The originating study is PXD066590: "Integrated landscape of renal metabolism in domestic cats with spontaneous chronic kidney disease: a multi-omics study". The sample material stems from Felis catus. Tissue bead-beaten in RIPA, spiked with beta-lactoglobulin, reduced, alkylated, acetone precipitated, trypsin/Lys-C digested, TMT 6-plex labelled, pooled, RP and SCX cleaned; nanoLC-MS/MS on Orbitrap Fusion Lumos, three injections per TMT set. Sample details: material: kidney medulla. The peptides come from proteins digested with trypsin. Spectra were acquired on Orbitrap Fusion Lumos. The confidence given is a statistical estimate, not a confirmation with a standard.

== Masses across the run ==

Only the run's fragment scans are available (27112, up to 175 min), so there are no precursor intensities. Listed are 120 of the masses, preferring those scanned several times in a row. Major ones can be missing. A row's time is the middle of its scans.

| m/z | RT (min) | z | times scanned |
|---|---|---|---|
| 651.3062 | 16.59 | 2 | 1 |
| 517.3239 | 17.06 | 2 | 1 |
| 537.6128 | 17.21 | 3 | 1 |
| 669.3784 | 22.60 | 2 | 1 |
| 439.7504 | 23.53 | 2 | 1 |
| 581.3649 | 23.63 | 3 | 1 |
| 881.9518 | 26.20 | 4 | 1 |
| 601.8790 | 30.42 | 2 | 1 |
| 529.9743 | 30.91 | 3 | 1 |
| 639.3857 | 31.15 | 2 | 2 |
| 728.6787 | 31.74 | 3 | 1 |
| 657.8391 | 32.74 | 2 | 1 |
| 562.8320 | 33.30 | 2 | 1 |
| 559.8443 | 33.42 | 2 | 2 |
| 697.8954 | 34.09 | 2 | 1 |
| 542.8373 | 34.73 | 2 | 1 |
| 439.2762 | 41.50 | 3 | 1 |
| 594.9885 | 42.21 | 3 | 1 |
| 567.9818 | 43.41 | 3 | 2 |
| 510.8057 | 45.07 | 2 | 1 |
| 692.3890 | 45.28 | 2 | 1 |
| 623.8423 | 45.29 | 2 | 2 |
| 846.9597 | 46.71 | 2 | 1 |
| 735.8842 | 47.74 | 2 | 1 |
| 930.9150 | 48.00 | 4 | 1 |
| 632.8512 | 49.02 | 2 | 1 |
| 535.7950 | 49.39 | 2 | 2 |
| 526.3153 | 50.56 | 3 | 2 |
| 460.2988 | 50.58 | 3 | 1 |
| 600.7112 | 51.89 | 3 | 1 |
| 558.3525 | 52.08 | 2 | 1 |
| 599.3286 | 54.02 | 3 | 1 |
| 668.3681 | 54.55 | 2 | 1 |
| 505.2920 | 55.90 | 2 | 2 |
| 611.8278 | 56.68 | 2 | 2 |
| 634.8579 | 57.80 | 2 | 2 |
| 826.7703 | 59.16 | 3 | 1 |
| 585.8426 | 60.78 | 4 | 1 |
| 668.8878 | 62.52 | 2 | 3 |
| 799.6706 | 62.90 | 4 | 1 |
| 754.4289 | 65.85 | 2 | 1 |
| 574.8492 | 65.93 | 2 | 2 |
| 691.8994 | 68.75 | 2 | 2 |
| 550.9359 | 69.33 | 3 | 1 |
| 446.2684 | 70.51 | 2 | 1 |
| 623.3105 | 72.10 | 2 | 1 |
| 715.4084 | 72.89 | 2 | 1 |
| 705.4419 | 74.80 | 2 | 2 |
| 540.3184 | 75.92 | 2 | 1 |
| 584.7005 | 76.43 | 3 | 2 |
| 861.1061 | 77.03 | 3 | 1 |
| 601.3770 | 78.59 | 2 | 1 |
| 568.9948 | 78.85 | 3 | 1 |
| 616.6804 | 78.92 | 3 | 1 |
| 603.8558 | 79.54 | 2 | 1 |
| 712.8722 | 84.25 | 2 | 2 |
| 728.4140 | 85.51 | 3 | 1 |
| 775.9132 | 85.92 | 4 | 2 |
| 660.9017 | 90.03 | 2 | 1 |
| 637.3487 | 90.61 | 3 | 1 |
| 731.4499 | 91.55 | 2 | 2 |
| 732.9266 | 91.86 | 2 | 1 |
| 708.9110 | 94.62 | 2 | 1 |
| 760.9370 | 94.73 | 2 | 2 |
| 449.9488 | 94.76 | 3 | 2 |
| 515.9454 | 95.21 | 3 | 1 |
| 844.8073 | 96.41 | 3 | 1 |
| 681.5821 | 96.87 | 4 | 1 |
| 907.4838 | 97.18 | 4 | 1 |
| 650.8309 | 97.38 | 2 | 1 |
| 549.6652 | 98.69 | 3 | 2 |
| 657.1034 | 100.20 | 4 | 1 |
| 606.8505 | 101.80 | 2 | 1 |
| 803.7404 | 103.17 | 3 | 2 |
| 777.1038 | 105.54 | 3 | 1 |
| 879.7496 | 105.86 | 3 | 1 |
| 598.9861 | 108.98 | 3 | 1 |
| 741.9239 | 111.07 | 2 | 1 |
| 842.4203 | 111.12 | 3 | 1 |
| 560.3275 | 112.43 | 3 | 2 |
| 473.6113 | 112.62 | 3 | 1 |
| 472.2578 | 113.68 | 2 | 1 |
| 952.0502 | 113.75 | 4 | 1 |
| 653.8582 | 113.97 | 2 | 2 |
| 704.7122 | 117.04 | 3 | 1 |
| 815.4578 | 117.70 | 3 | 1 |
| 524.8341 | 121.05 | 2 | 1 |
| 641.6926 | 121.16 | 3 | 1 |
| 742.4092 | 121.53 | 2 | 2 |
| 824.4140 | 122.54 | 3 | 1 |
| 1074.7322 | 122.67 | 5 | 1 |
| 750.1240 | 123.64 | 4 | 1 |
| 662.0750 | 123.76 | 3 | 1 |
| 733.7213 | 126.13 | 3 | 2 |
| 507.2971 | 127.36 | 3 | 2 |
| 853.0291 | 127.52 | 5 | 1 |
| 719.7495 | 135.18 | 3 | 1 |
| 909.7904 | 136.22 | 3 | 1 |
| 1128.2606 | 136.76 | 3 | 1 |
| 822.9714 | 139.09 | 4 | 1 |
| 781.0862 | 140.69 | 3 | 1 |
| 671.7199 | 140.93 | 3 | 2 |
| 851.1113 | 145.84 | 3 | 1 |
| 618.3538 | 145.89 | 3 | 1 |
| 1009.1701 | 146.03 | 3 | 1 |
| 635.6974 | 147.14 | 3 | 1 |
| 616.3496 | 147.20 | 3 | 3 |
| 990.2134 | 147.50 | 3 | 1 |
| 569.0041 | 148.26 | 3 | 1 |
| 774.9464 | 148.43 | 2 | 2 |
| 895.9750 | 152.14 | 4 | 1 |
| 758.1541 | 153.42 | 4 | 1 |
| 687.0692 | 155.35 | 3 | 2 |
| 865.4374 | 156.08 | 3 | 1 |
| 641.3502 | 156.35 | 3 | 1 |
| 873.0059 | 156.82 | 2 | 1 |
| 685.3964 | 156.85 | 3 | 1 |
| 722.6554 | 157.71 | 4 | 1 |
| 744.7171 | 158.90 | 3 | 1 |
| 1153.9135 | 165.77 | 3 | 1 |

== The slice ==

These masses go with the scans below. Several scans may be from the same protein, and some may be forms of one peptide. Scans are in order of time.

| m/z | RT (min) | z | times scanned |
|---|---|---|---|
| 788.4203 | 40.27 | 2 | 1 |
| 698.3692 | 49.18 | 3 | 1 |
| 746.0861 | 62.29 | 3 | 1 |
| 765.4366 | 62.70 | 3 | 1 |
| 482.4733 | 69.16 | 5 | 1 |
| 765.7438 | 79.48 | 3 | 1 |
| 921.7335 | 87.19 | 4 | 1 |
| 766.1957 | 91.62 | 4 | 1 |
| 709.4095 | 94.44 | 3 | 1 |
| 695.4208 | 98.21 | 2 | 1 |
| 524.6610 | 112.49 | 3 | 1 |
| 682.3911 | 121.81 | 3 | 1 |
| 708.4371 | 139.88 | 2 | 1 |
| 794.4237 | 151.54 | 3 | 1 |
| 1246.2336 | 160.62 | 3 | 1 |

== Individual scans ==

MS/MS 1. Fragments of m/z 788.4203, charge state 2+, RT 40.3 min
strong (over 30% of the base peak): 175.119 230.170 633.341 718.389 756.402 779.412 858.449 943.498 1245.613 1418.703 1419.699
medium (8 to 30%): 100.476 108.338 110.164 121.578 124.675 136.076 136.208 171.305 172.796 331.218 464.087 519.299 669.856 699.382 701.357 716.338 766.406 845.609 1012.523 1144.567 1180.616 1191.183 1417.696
Labelled peaks: 175.119 is y1 +R, 718.389 is y6, 943.498 is y8 +PQ, 1144.567 is y10 +SN, 1245.613 is y11 +T, 331.218 is b1 +[TMT6plex]-T, 519.299 is b3 +TS, 633.341 is b4 +N, 858.449 is b6 +PQ, 1012.523 is b8 +PG, 701.357 is y6-NH3, 779.412 is p-H2O^2, 230.170 is whole tag
Putative peptide: [TMT6plex]-TTSNPQPGFLER, almost certain

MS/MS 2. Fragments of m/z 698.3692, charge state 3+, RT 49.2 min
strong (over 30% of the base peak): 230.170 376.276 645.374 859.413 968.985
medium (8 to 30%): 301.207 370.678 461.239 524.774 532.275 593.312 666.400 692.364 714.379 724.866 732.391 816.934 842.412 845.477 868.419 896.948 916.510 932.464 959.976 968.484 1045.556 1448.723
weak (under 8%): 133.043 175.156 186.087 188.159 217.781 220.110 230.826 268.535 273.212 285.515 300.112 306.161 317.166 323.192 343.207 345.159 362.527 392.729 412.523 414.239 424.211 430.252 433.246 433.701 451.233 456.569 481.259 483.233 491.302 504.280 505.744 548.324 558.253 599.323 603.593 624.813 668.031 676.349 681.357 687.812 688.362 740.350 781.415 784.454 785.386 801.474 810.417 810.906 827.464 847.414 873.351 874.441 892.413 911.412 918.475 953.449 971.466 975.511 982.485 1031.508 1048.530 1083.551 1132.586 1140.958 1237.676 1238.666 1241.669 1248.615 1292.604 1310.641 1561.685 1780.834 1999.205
Labelled peaks: 376.276 is y1 +K[TMT6plex], 491.302 is y2 +D, 548.324 is y3 +G, 645.374 is y4 +P, 323.192 is y4^2, 801.474 is y5 +R, 481.259 is y6^2 +C[Carbamidomethyl], 524.774 is y7^2 +S, 1248.615 is y9 +AE, 624.813 is y9^2, 681.357 is y10^2 +I, 781.415 is y12^2 +LS, 816.934 is y13^2 +A, 896.948 is y14^2 +C[Carbamidomethyl], 301.207 is b1 +[TMT6plex]-A, 461.239 is b2 +C[Carbamidomethyl], 532.275 is b3 +A, 732.391 is b5 +LS, 845.477 is b6 +I, 916.510 is b7 +A, 1045.556 is b8 +E, 1132.586 is b9 +S, 1448.723 is b11 +C[Carbamidomethyl]R, 724.866 is b11^2, 859.413 is b14^2 +PGD, 784.454 is y5-NH3, 392.729 is y5-NH3^2, 1031.508 is y7-NH3, 714.379 is b5-H2O, 827.464 is b6-H2O, 273.212 is a1, 433.246 is a2, 504.280 is a3, 692.364 is p-H2O^3, 345.159 is int(C[Carbamidomethyl]AL), 133.043 is C(cam) immonium, 230.170 is whole tag
Putative peptide: [TMT6plex]-AC[Carbamidomethyl]ALSIAESC[Carbamidomethyl]RPGDK[TMT6plex], almost certain

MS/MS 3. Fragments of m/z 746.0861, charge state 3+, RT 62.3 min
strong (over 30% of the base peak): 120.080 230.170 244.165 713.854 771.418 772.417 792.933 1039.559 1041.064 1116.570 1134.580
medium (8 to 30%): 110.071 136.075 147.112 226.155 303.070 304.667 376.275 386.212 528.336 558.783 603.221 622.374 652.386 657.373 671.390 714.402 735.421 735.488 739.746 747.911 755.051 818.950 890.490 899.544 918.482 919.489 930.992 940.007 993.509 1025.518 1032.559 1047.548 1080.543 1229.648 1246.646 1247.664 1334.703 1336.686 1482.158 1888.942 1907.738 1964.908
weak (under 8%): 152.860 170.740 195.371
Labelled peaks: 376.275 is y1 +K[TMT6plex], 652.386 is y3 +FE, 993.509 is y6 +PED, 1080.543 is y7 +S, 747.911 is y9^2 +GK[TMT6plex], 818.950 is y11^2 +AA, 671.390 is b4, 622.374 is b8^2, 735.421 is b10^2 +PE, 792.933 is b11^2 +D, 930.992 is b13^2 +FE, 120.080 is F immonium, 230.170 is whole tag
Putative peptide: [TMT6plex]-ELQAAGK[TMT6plex]SPEDFEK[TMT6plex], almost certain

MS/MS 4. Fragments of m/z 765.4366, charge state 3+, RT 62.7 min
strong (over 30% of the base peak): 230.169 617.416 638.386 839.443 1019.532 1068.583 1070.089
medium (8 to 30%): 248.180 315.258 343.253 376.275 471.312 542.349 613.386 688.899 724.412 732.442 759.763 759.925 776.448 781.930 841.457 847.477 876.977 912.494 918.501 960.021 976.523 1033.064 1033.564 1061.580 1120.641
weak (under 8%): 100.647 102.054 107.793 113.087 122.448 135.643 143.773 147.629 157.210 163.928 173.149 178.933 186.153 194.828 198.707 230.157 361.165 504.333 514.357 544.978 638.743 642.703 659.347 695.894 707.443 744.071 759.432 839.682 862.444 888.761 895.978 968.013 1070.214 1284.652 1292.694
Labelled peaks: 376.275 is y1 +K[TMT6plex], 504.333 is y2 +Q, 617.416 is y3 +I, 732.442 is y4 +D, 918.501 is y6 +AD, 638.386 is y7^2 +K[TMT6plex], 695.894 is y8^2 +D, 759.925 is y10^2 +AG, 841.457 is y11^2 +Y, 876.977 is y12^2 +A, 912.494 is y13^2 +A, 976.523 is y14^2 +Q, 343.253 is b1 +[TMT6plex]-L, 471.312 is b2 +Q, 542.349 is b3 +A, 613.386 is b4 +A, 776.448 is b5 +Y, 847.477 is b6 +A, 1019.532 is b8 +GD, 688.899 is b9^2 +K[TMT6plex], 724.412 is b10^2 +A, 781.930 is b11^2 +D, 839.443 is b12^2 +D, 895.978 is b13^2 +I, 960.021 is b14^2 +Q, 968.013 is y14-NH3^2, 315.258 is a1, 514.357 is a3, 759.432 is p-H2O^3, 759.763 is p-NH3^3, 230.169 is whole tag
Putative peptide: [TMT6plex]-LQAAYAGDK[TMT6plex]ADDIQK[TMT6plex], almost certain

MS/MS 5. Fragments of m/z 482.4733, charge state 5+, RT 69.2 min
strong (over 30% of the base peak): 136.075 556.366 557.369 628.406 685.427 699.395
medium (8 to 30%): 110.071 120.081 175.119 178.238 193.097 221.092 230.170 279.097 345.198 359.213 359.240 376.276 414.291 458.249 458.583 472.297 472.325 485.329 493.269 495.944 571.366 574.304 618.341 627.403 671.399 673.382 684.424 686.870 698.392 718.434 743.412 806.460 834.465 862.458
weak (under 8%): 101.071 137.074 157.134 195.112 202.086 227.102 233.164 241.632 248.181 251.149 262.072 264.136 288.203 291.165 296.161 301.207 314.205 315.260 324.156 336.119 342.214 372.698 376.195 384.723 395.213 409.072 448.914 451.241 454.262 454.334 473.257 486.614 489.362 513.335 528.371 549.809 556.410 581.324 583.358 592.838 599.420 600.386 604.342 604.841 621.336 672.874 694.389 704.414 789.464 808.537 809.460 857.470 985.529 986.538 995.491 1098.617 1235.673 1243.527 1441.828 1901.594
Labelled peaks: 175.119 is y1 +R, 288.203 is y2 +I, 359.240 is y3 +A, 472.325 is y4 +L, 600.386 is y5 +Q, 345.198 is b1 +[TMT6plex]-D, 241.632 is b2^2 +H, 581.324 is b3 +V, 291.165 is b3^2, 372.698 is b4^2 +Y, 857.470 is b5 +L, 985.529 is b6 +Q, 493.269 is b6^2, 1098.617 is b7 +L, 549.809 is b7^2, 1235.673 is b8 +H, 618.341 is b8^2, 686.870 is b9^2 +H, 458.249 is b9^3, 743.412 is b10^2 +L, 495.944 is b10^3, 342.214 is y3-NH3, 583.358 is y5-NH3, 809.460 is y7-NH3, 454.262 is a2, 324.156 is int(PPE), 101.071 is Q immonium, 110.071 is H immonium, 136.075 is Y immonium, 230.170 is whole tag, 458.583 is b9^3 isotope, 986.538 is b6 isotope
Putative peptide: [TMT6plex]-DHVYLQLHHLPPEQLAIR, almost certain

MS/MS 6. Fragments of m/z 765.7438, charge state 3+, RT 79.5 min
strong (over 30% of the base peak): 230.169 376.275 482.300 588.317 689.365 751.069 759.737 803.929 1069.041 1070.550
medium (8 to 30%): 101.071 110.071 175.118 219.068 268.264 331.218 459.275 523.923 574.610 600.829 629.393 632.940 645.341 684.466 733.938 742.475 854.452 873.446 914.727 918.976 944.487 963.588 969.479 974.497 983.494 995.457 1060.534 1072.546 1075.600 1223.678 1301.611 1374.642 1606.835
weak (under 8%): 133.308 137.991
Labelled peaks: 376.275 is y1 +K[TMT6plex], 963.588 is y6, 482.300 is y6^2, 1223.678 is y8 +ME, 803.929 is y12^2, 854.452 is y13^2 +T, 918.976 is y14^2 +E, 331.218 is b1 +[TMT6plex]-T, 459.275 is b2 +Q, 588.317 is b3 +E, 689.365 is b4 +T, 873.446 is b6 +PS, 944.487 is b7 +A, 1072.546 is b8 +Q, 629.393 is y3-NH3, 742.475 is y4-NH3, 1075.600 is y7-NH3, 974.497 is y15-NH3^2, 759.737 is p-H2O^3, 101.071 is Q immonium, 230.169 is whole tag
Putative peptide: [TMT6plex]-TQETPSAQMEGFLNRK[TMT6plex], almost certain

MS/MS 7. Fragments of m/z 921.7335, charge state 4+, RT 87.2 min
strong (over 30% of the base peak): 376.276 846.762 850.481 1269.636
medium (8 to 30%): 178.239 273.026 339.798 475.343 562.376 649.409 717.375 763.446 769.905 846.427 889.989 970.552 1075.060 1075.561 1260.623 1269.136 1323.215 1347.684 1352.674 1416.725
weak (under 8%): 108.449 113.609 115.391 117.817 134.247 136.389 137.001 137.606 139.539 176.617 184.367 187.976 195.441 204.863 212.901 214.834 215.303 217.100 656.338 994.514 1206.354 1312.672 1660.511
Labelled peaks: 376.276 is y1 +K[TMT6plex], 475.343 is y2 +V, 562.376 is y3 +S, 649.409 is y4 +S, 763.446 is y5 +N, 850.481 is y6 +S, 970.552 is b6, 656.338 is b9^2 +PED, 769.905 is b11^2 +VQ, 1075.060 is b16^2, 1269.136 is b20^2, 846.427 is b20^3, 1260.623 is b20-NH3^2, 1352.674 is b22-NH3^2, 1075.561 is b16^2 isotope
Putative peptide: [TMT6plex]-IRDQEVPEDVQIRPEDVSSDPSISNSSVK[TMT6plex], highly likely

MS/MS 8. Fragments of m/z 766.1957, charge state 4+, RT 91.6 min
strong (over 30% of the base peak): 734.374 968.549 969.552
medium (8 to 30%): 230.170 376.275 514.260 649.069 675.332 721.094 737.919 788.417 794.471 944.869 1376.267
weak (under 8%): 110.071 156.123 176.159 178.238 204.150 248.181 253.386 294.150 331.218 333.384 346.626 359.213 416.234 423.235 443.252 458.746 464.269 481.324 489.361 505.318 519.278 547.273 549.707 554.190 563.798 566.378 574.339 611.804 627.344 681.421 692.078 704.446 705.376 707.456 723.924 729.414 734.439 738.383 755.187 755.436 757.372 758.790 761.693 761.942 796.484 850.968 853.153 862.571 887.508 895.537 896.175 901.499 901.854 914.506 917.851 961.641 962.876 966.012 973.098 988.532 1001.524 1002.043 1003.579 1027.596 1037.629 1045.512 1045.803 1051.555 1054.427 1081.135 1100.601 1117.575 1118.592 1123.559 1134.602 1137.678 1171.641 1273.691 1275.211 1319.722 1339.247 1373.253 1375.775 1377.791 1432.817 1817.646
Labelled peaks: 376.275 is y1 +K[TMT6plex], 505.318 is y2 +E, 862.571 is y3 +K[TMT6plex], 961.641 is y4 +V, 481.324 is y4^2, 566.378 is y6^2 +AV, 681.421 is y8^2 +TE, 794.471 is y10^2 +PE, 973.098 is y11^2 +K[TMT6plex], 649.069 is y11^3, 1037.629 is y12^2 +E, 692.078 is y12^3, 1081.135 is y13^2 +S, 721.094 is y13^3, 1137.678 is y14^2 +I, 758.790 is y14^3, 796.484 is y15^3 +L, 901.854 is y18^3 +GMQ, 359.213 is b1 +[TMT6plex]-E, 416.234 is b2 +G, 547.273 is b3 +M, 675.332 is b4 +Q, 788.417 is b5 +L, 901.499 is b6 +I, 988.532 is b7 +S, 1117.575 is b8 +E, 737.919 is b9^2 +K[TMT6plex], 850.968 is b11^2 +PE, 966.012 is b13^2 +TE, 1001.524 is b14^2 +A, 1100.601 is b16^2 +VV, 853.153 is b17^3 +K[TMT6plex], 896.175 is b18^3 +E, 331.218 is a1, 519.278 is a3, 761.693 is p-H2O^4, 761.942 is p-NH3^4, 443.252 is int(LISE), 574.339 is int(SEK[TMT6plex]), 230.170 is whole tag
Putative peptide: [TMT6plex]-EGMQLISEK[TMT6plex]PETEAVVK[TMT6plex]EK[TMT6plex], almost certain

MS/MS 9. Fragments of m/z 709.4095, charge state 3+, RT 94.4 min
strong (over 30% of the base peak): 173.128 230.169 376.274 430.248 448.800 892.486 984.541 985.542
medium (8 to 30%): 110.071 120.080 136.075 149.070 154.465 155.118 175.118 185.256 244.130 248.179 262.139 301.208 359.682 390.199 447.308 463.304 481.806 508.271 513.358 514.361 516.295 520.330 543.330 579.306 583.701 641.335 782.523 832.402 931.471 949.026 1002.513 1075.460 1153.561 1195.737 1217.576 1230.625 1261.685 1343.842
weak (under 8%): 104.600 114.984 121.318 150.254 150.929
Labelled peaks: 376.274 is y1 +K[TMT6plex], 448.800 is y3^2 +YK[TMT6plex], 1195.737 is y6 +ALD, 430.248 is b2 +[TMT6plex]-EA, 543.330 is b3 +I, 832.402 is b5 +C[Carbamidomethyl]E, 931.471 is b6 +V, 1002.513 is b7 +A, 1230.625 is b9 +LD, 136.075 is Y immonium, 230.169 is whole tag
Putative peptide: [TMT6plex]-EAIC[Carbamidomethyl]EVALDYK[TMT6plex]K[TMT6plex], almost certain

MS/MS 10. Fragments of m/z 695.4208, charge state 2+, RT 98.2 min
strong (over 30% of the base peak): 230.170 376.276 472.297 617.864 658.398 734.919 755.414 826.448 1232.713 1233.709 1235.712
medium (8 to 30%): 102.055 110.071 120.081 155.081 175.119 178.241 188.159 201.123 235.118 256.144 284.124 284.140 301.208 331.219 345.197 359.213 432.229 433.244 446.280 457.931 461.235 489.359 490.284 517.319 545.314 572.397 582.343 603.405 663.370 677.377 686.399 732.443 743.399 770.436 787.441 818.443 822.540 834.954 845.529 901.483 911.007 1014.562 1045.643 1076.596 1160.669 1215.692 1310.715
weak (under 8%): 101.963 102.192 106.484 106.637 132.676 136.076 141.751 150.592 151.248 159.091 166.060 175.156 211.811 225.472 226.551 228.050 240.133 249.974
Labelled peaks: 376.276 is y1 +K[TMT6plex], 489.359 is y2 +L, 603.405 is y3 +N, 732.443 is y4 +E, 845.529 is y5 +I, 1045.643 is y7 +SL, 345.197 is b1 +[TMT6plex]-D, 432.229 is b2 +S, 545.314 is b3 +L, 658.398 is b4 +I, 787.441 is b5 +E, 901.483 is b6 +N, 1014.562 is b7 +L, 517.319 is a3, 102.055 is E immonium, 230.170 is whole tag
Putative peptide: [TMT6plex]-DSLIENLK[TMT6plex], almost certain

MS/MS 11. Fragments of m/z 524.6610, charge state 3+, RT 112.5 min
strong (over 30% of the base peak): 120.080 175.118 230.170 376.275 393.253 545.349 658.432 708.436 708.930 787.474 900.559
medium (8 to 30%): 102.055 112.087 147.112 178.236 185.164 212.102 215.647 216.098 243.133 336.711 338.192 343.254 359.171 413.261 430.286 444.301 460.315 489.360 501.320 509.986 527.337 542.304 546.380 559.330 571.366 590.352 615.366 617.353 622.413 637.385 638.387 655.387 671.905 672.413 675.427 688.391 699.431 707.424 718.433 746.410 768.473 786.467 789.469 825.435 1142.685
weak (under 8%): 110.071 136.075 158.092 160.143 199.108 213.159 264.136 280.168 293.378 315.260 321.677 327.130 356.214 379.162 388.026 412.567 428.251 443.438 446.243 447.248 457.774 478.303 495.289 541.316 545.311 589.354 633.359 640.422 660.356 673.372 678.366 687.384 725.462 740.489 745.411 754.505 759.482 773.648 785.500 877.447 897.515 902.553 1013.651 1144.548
Labelled peaks: 175.118 is y1 +R, 430.286 is y3 +VR, 215.647 is y3^2, 559.330 is y4 +E, 280.168 is y4^2, 672.413 is y5 +L, 336.711 is y5^2, 785.500 is y6 +L, 393.253 is y6^2, 457.774 is y7^2 +E, 615.366 is y10^2 +TTL, 343.254 is b1 +[TMT6plex]-L, 444.301 is b2 +T, 545.349 is b3 +T, 658.432 is b4 +L, 787.474 is b5 +E, 900.559 is b6 +L, 1013.651 is b7 +L, 1142.685 is b8 +E, 699.431 is b10^2 +VR, 158.092 is y1-NH3, 413.261 is y3-NH3, 541.316 is y4-H2O, 542.304 is y4-NH3, 655.387 is y5-NH3, 768.473 is y6-NH3, 897.515 is y7-NH3, 527.337 is b3-H2O, 640.422 is b4-H2O, 315.260 is a1, 759.482 is a5, 243.133 is int(LE), 102.055 is E immonium, 112.087 is R-NH3 immonium, 230.170 is whole tag
Putative peptide: [TMT6plex]-LTTLELLEVRR, almost certain

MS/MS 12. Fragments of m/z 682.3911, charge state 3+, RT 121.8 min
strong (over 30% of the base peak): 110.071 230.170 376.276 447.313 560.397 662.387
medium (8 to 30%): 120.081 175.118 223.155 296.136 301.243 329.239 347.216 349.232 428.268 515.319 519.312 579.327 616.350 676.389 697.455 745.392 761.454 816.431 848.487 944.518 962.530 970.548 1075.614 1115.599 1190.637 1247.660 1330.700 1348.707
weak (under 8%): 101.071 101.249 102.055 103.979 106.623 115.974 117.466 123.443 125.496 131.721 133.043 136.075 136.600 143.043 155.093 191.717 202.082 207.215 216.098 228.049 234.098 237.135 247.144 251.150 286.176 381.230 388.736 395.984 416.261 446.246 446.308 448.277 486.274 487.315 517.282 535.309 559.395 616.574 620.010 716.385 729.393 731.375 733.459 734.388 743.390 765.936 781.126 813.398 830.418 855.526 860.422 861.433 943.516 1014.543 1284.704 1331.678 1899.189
Labelled peaks: 376.276 is y1 +K[TMT6plex], 447.313 is y2 +A, 560.397 is y3 +I, 697.455 is y4 +H, 349.232 is y4^2, 855.526 is y6 +GT, 428.268 is y6^2, 970.548 is y7 +D, 1284.704 is y10 +SNI, 329.239 is b1 +[TMT6plex]-V, 515.319 is b2 +W, 662.387 is b3 +F, 761.454 is b4 +V, 848.487 is b5 +S, 962.530 is b6 +N, 1075.614 is b7 +I, 1190.637 is b8 +D, 1247.660 is b9 +G, 1348.707 is b10 +T, 743.390 is b11^2 +H, 944.518 is b6-H2O, 1330.700 is b10-H2O, 1331.678 is b10-NH3, 734.388 is b11-H2O^2, 301.243 is a1, 733.459 is a4, 676.389 is p-H2O^3, 202.082 is int(SN), 223.155 is int(HI-CO), 247.144 is int(FV), 251.150 is int(HI), 296.136 is int(GTH), 110.071 is H immonium, 120.081 is F immonium, 230.170 is whole tag
Putative peptide: [TMT6plex]-VWFVSNIDGTHIAK[TMT6plex], almost certain

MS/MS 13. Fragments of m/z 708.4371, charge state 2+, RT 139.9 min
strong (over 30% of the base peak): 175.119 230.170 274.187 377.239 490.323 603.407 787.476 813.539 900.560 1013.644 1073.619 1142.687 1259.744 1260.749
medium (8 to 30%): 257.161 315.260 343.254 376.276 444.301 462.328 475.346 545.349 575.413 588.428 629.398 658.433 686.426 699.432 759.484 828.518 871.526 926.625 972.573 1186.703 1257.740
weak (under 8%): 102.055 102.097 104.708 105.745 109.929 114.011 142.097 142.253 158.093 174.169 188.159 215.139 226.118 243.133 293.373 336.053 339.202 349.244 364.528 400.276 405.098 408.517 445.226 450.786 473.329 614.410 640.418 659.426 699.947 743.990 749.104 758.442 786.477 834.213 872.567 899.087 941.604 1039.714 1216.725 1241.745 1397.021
Relative to scan 11, this peptide measures about 156.10 Da lighter. The peaks in common include scan 11's b2, b3, b4, b5, b6, b7, b8 and y1. Moved by the same mass: that scan's y3 to 274.187 (y2 here), y6 to 629.398 (y5 here).
Labelled peaks: 175.119 is y1 +R, 274.187 is y2 +V, 629.398 is y5 +LLE, 758.442 is y6 +E, 871.526 is y7 +L, 972.573 is y8 +T, 1073.619 is y9 +T, 343.254 is b1 +[TMT6plex]-L, 444.301 is b2 +T, 545.349 is b3 +T, 658.433 is b4 +L, 787.476 is b5 +E, 900.560 is b6 +L, 1013.644 is b7 +L, 1142.687 is b8 +E, 1241.745 is b9 +V, 158.093 is y1-NH3, 257.161 is y2-NH3, 640.418 is b4-H2O, 315.260 is a1, 759.484 is a5, 872.567 is a6, 699.432 is p-H2O^2, 215.139 is int(TL), 243.133 is int(LE), 445.226 is int(TTLE), 102.055 is E immonium, 230.170 is whole tag
Putative peptide: [TMT6plex]-LTTLELLEVR, almost certain

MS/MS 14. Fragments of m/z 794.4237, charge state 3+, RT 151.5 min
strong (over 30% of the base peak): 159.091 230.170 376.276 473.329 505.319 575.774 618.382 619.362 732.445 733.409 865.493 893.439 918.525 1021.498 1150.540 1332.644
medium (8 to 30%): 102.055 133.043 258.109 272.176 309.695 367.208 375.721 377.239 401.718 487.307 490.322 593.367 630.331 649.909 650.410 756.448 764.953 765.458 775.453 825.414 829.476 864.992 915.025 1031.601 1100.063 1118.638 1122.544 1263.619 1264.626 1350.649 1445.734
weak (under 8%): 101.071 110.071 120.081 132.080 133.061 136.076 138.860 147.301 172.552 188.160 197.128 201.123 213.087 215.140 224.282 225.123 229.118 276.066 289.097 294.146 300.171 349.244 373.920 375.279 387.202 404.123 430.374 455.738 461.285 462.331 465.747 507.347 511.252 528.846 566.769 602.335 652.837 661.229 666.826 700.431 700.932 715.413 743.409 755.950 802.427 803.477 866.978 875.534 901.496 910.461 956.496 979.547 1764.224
Labelled peaks: 376.276 is y1 +K[TMT6plex], 505.319 is y2 +E, 619.362 is y3 +N, 732.445 is y4 +I, 918.525 is y5 +W, 1031.601 is y6 +L, 1118.638 is y7 +S, 377.239 is b1 +[TMT6plex]-F, 490.322 is b2 +L, 618.382 is b3 +Q, 733.409 is b4 +D, 893.439 is b5 +C[Carbamidomethyl], 1021.498 is b6 +Q, 1150.540 is b7 +E, 1263.619 is b8 +L, 1350.649 is b9 +S, 487.307 is y2-H2O, 602.335 is y3-NH3, 715.413 is y4-NH3, 901.496 is y5-NH3, 1332.644 is b9-H2O, 1445.734 is b10-H2O, 349.244 is a1, 462.331 is a2, 1122.544 is a7, 201.123 is int(LS), 258.109 is int(QE), 272.176 is int(LW-CO), 276.066 is int(DC[Carbamidomethyl]), 289.097 is int(C[Carbamidomethyl]Q), 300.171 is int(LW), 387.202 is int(SLW), 404.123 is int(QDC[Carbamidomethyl]), 101.071 is Q immonium, 102.055 is E immonium, 120.081 is F immonium, 133.043 is C(cam) immonium, 159.091 is W immonium, 230.170 is whole tag, 1264.626 is b8 isotope
Putative peptide: [TMT6plex]-FLQDC[Carbamidomethyl]QELSLWINEK[TMT6plex], almost certain

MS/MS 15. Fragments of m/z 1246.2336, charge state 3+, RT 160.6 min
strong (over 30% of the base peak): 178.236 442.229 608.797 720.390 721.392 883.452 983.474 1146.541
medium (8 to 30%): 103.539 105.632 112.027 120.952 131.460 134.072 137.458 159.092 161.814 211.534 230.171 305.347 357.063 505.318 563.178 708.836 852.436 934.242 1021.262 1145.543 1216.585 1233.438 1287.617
Labelled peaks: 505.318 is y2 +EK[TMT6plex], 721.392 is y4 +SE, 852.436 is y5 +M, 983.474 is y6 +M, 1146.541 is y7 +Y, 720.390 is b4, 883.452 is b5 +Y, 1145.543 is b7 +FD, 1216.585 is b8 +A, 1287.617 is b9 +A, 159.092 is W immonium, 230.171 is whole tag
Putative peptide: [TMT6plex]-AQQYYFDAAEAEAWMSEQELYMMSEEK[TMT6plex], highly likely

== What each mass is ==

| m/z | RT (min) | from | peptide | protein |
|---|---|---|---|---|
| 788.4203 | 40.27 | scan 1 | [TMT6plex]-TTSNPQPGFLER | TMEM43 |
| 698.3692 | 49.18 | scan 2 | [TMT6plex]-AC[Carbamidomethyl]ALSIAESC[Carbamidomethyl]RPGDK[TMT6plex] | SDHA |
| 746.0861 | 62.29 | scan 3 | [TMT6plex]-ELQAAGK[TMT6plex]SPEDFEK[TMT6plex] | GPI |
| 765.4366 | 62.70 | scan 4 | [TMT6plex]-LQAAYAGDK[TMT6plex]ADDIQK[TMT6plex] | SPTBN1 |
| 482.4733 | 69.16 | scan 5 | [TMT6plex]-DHVYLQLHHLPPEQLAIR | SDHA |
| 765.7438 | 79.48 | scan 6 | [TMT6plex]-TQETPSAQMEGFLNRK[TMT6plex] | SPTBN1 |
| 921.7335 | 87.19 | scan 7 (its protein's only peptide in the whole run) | [TMT6plex]-IRDQEVPEDVQIRPEDVSSDPSISNSSVK[TMT6plex] | PPP4R1 (rests on one peptide) |
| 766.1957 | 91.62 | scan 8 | [TMT6plex]-EGMQLISEK[TMT6plex]PETEAVVK[TMT6plex]EK[TMT6plex] | SPTBN1 |
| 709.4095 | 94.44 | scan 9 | [TMT6plex]-EAIC[Carbamidomethyl]EVALDYK[TMT6plex]K[TMT6plex] | SPTBN1 |
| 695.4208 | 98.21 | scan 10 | [TMT6plex]-DSLIENLK[TMT6plex] | USO1 |
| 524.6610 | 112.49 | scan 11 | [TMT6plex]-LTTLELLEVRR | SPTBN1 |
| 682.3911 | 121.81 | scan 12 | [TMT6plex]-VWFVSNIDGTHIAK[TMT6plex] | GPI |
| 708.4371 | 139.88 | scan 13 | [TMT6plex]-LTTLELLEVR | SPTBN1 |
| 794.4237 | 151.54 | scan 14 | [TMT6plex]-FLQDC[Carbamidomethyl]QELSLWINEK[TMT6plex] | SPTBN1 |
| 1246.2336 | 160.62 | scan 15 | [TMT6plex]-AQQYYFDAAEAEAWMSEQELYMMSEEK[TMT6plex] | SPTBN1 |

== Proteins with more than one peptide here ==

- Scans 2 and 5: 2 peptides of Succinate dehydrogenase [ubiquinone] flavoprotein subunit, mitochondrial (SDHA, A0ABI7VTC6). These scans cover residues 374-391 and 478-492 of its 676 residues.
- Scans 3 and 12: 2 peptides of Glucose-6-phosphate isomerase (GPI, A0ABI7XMM7). These scans cover residues 261-274 and 528-541 of its 638 residues.
- Scans 4, 6, 8, 9, 11, 13, 14 and 15: 8 peptides of Spectrin beta chain (SPTBN1, A0ABI7VRP5). These scans cover residues 1267-1281, 1323-1341, 1581-1607, 1857-1871, 2066-2076, 2179-2194 and 2246-2257 of its 2351 residues.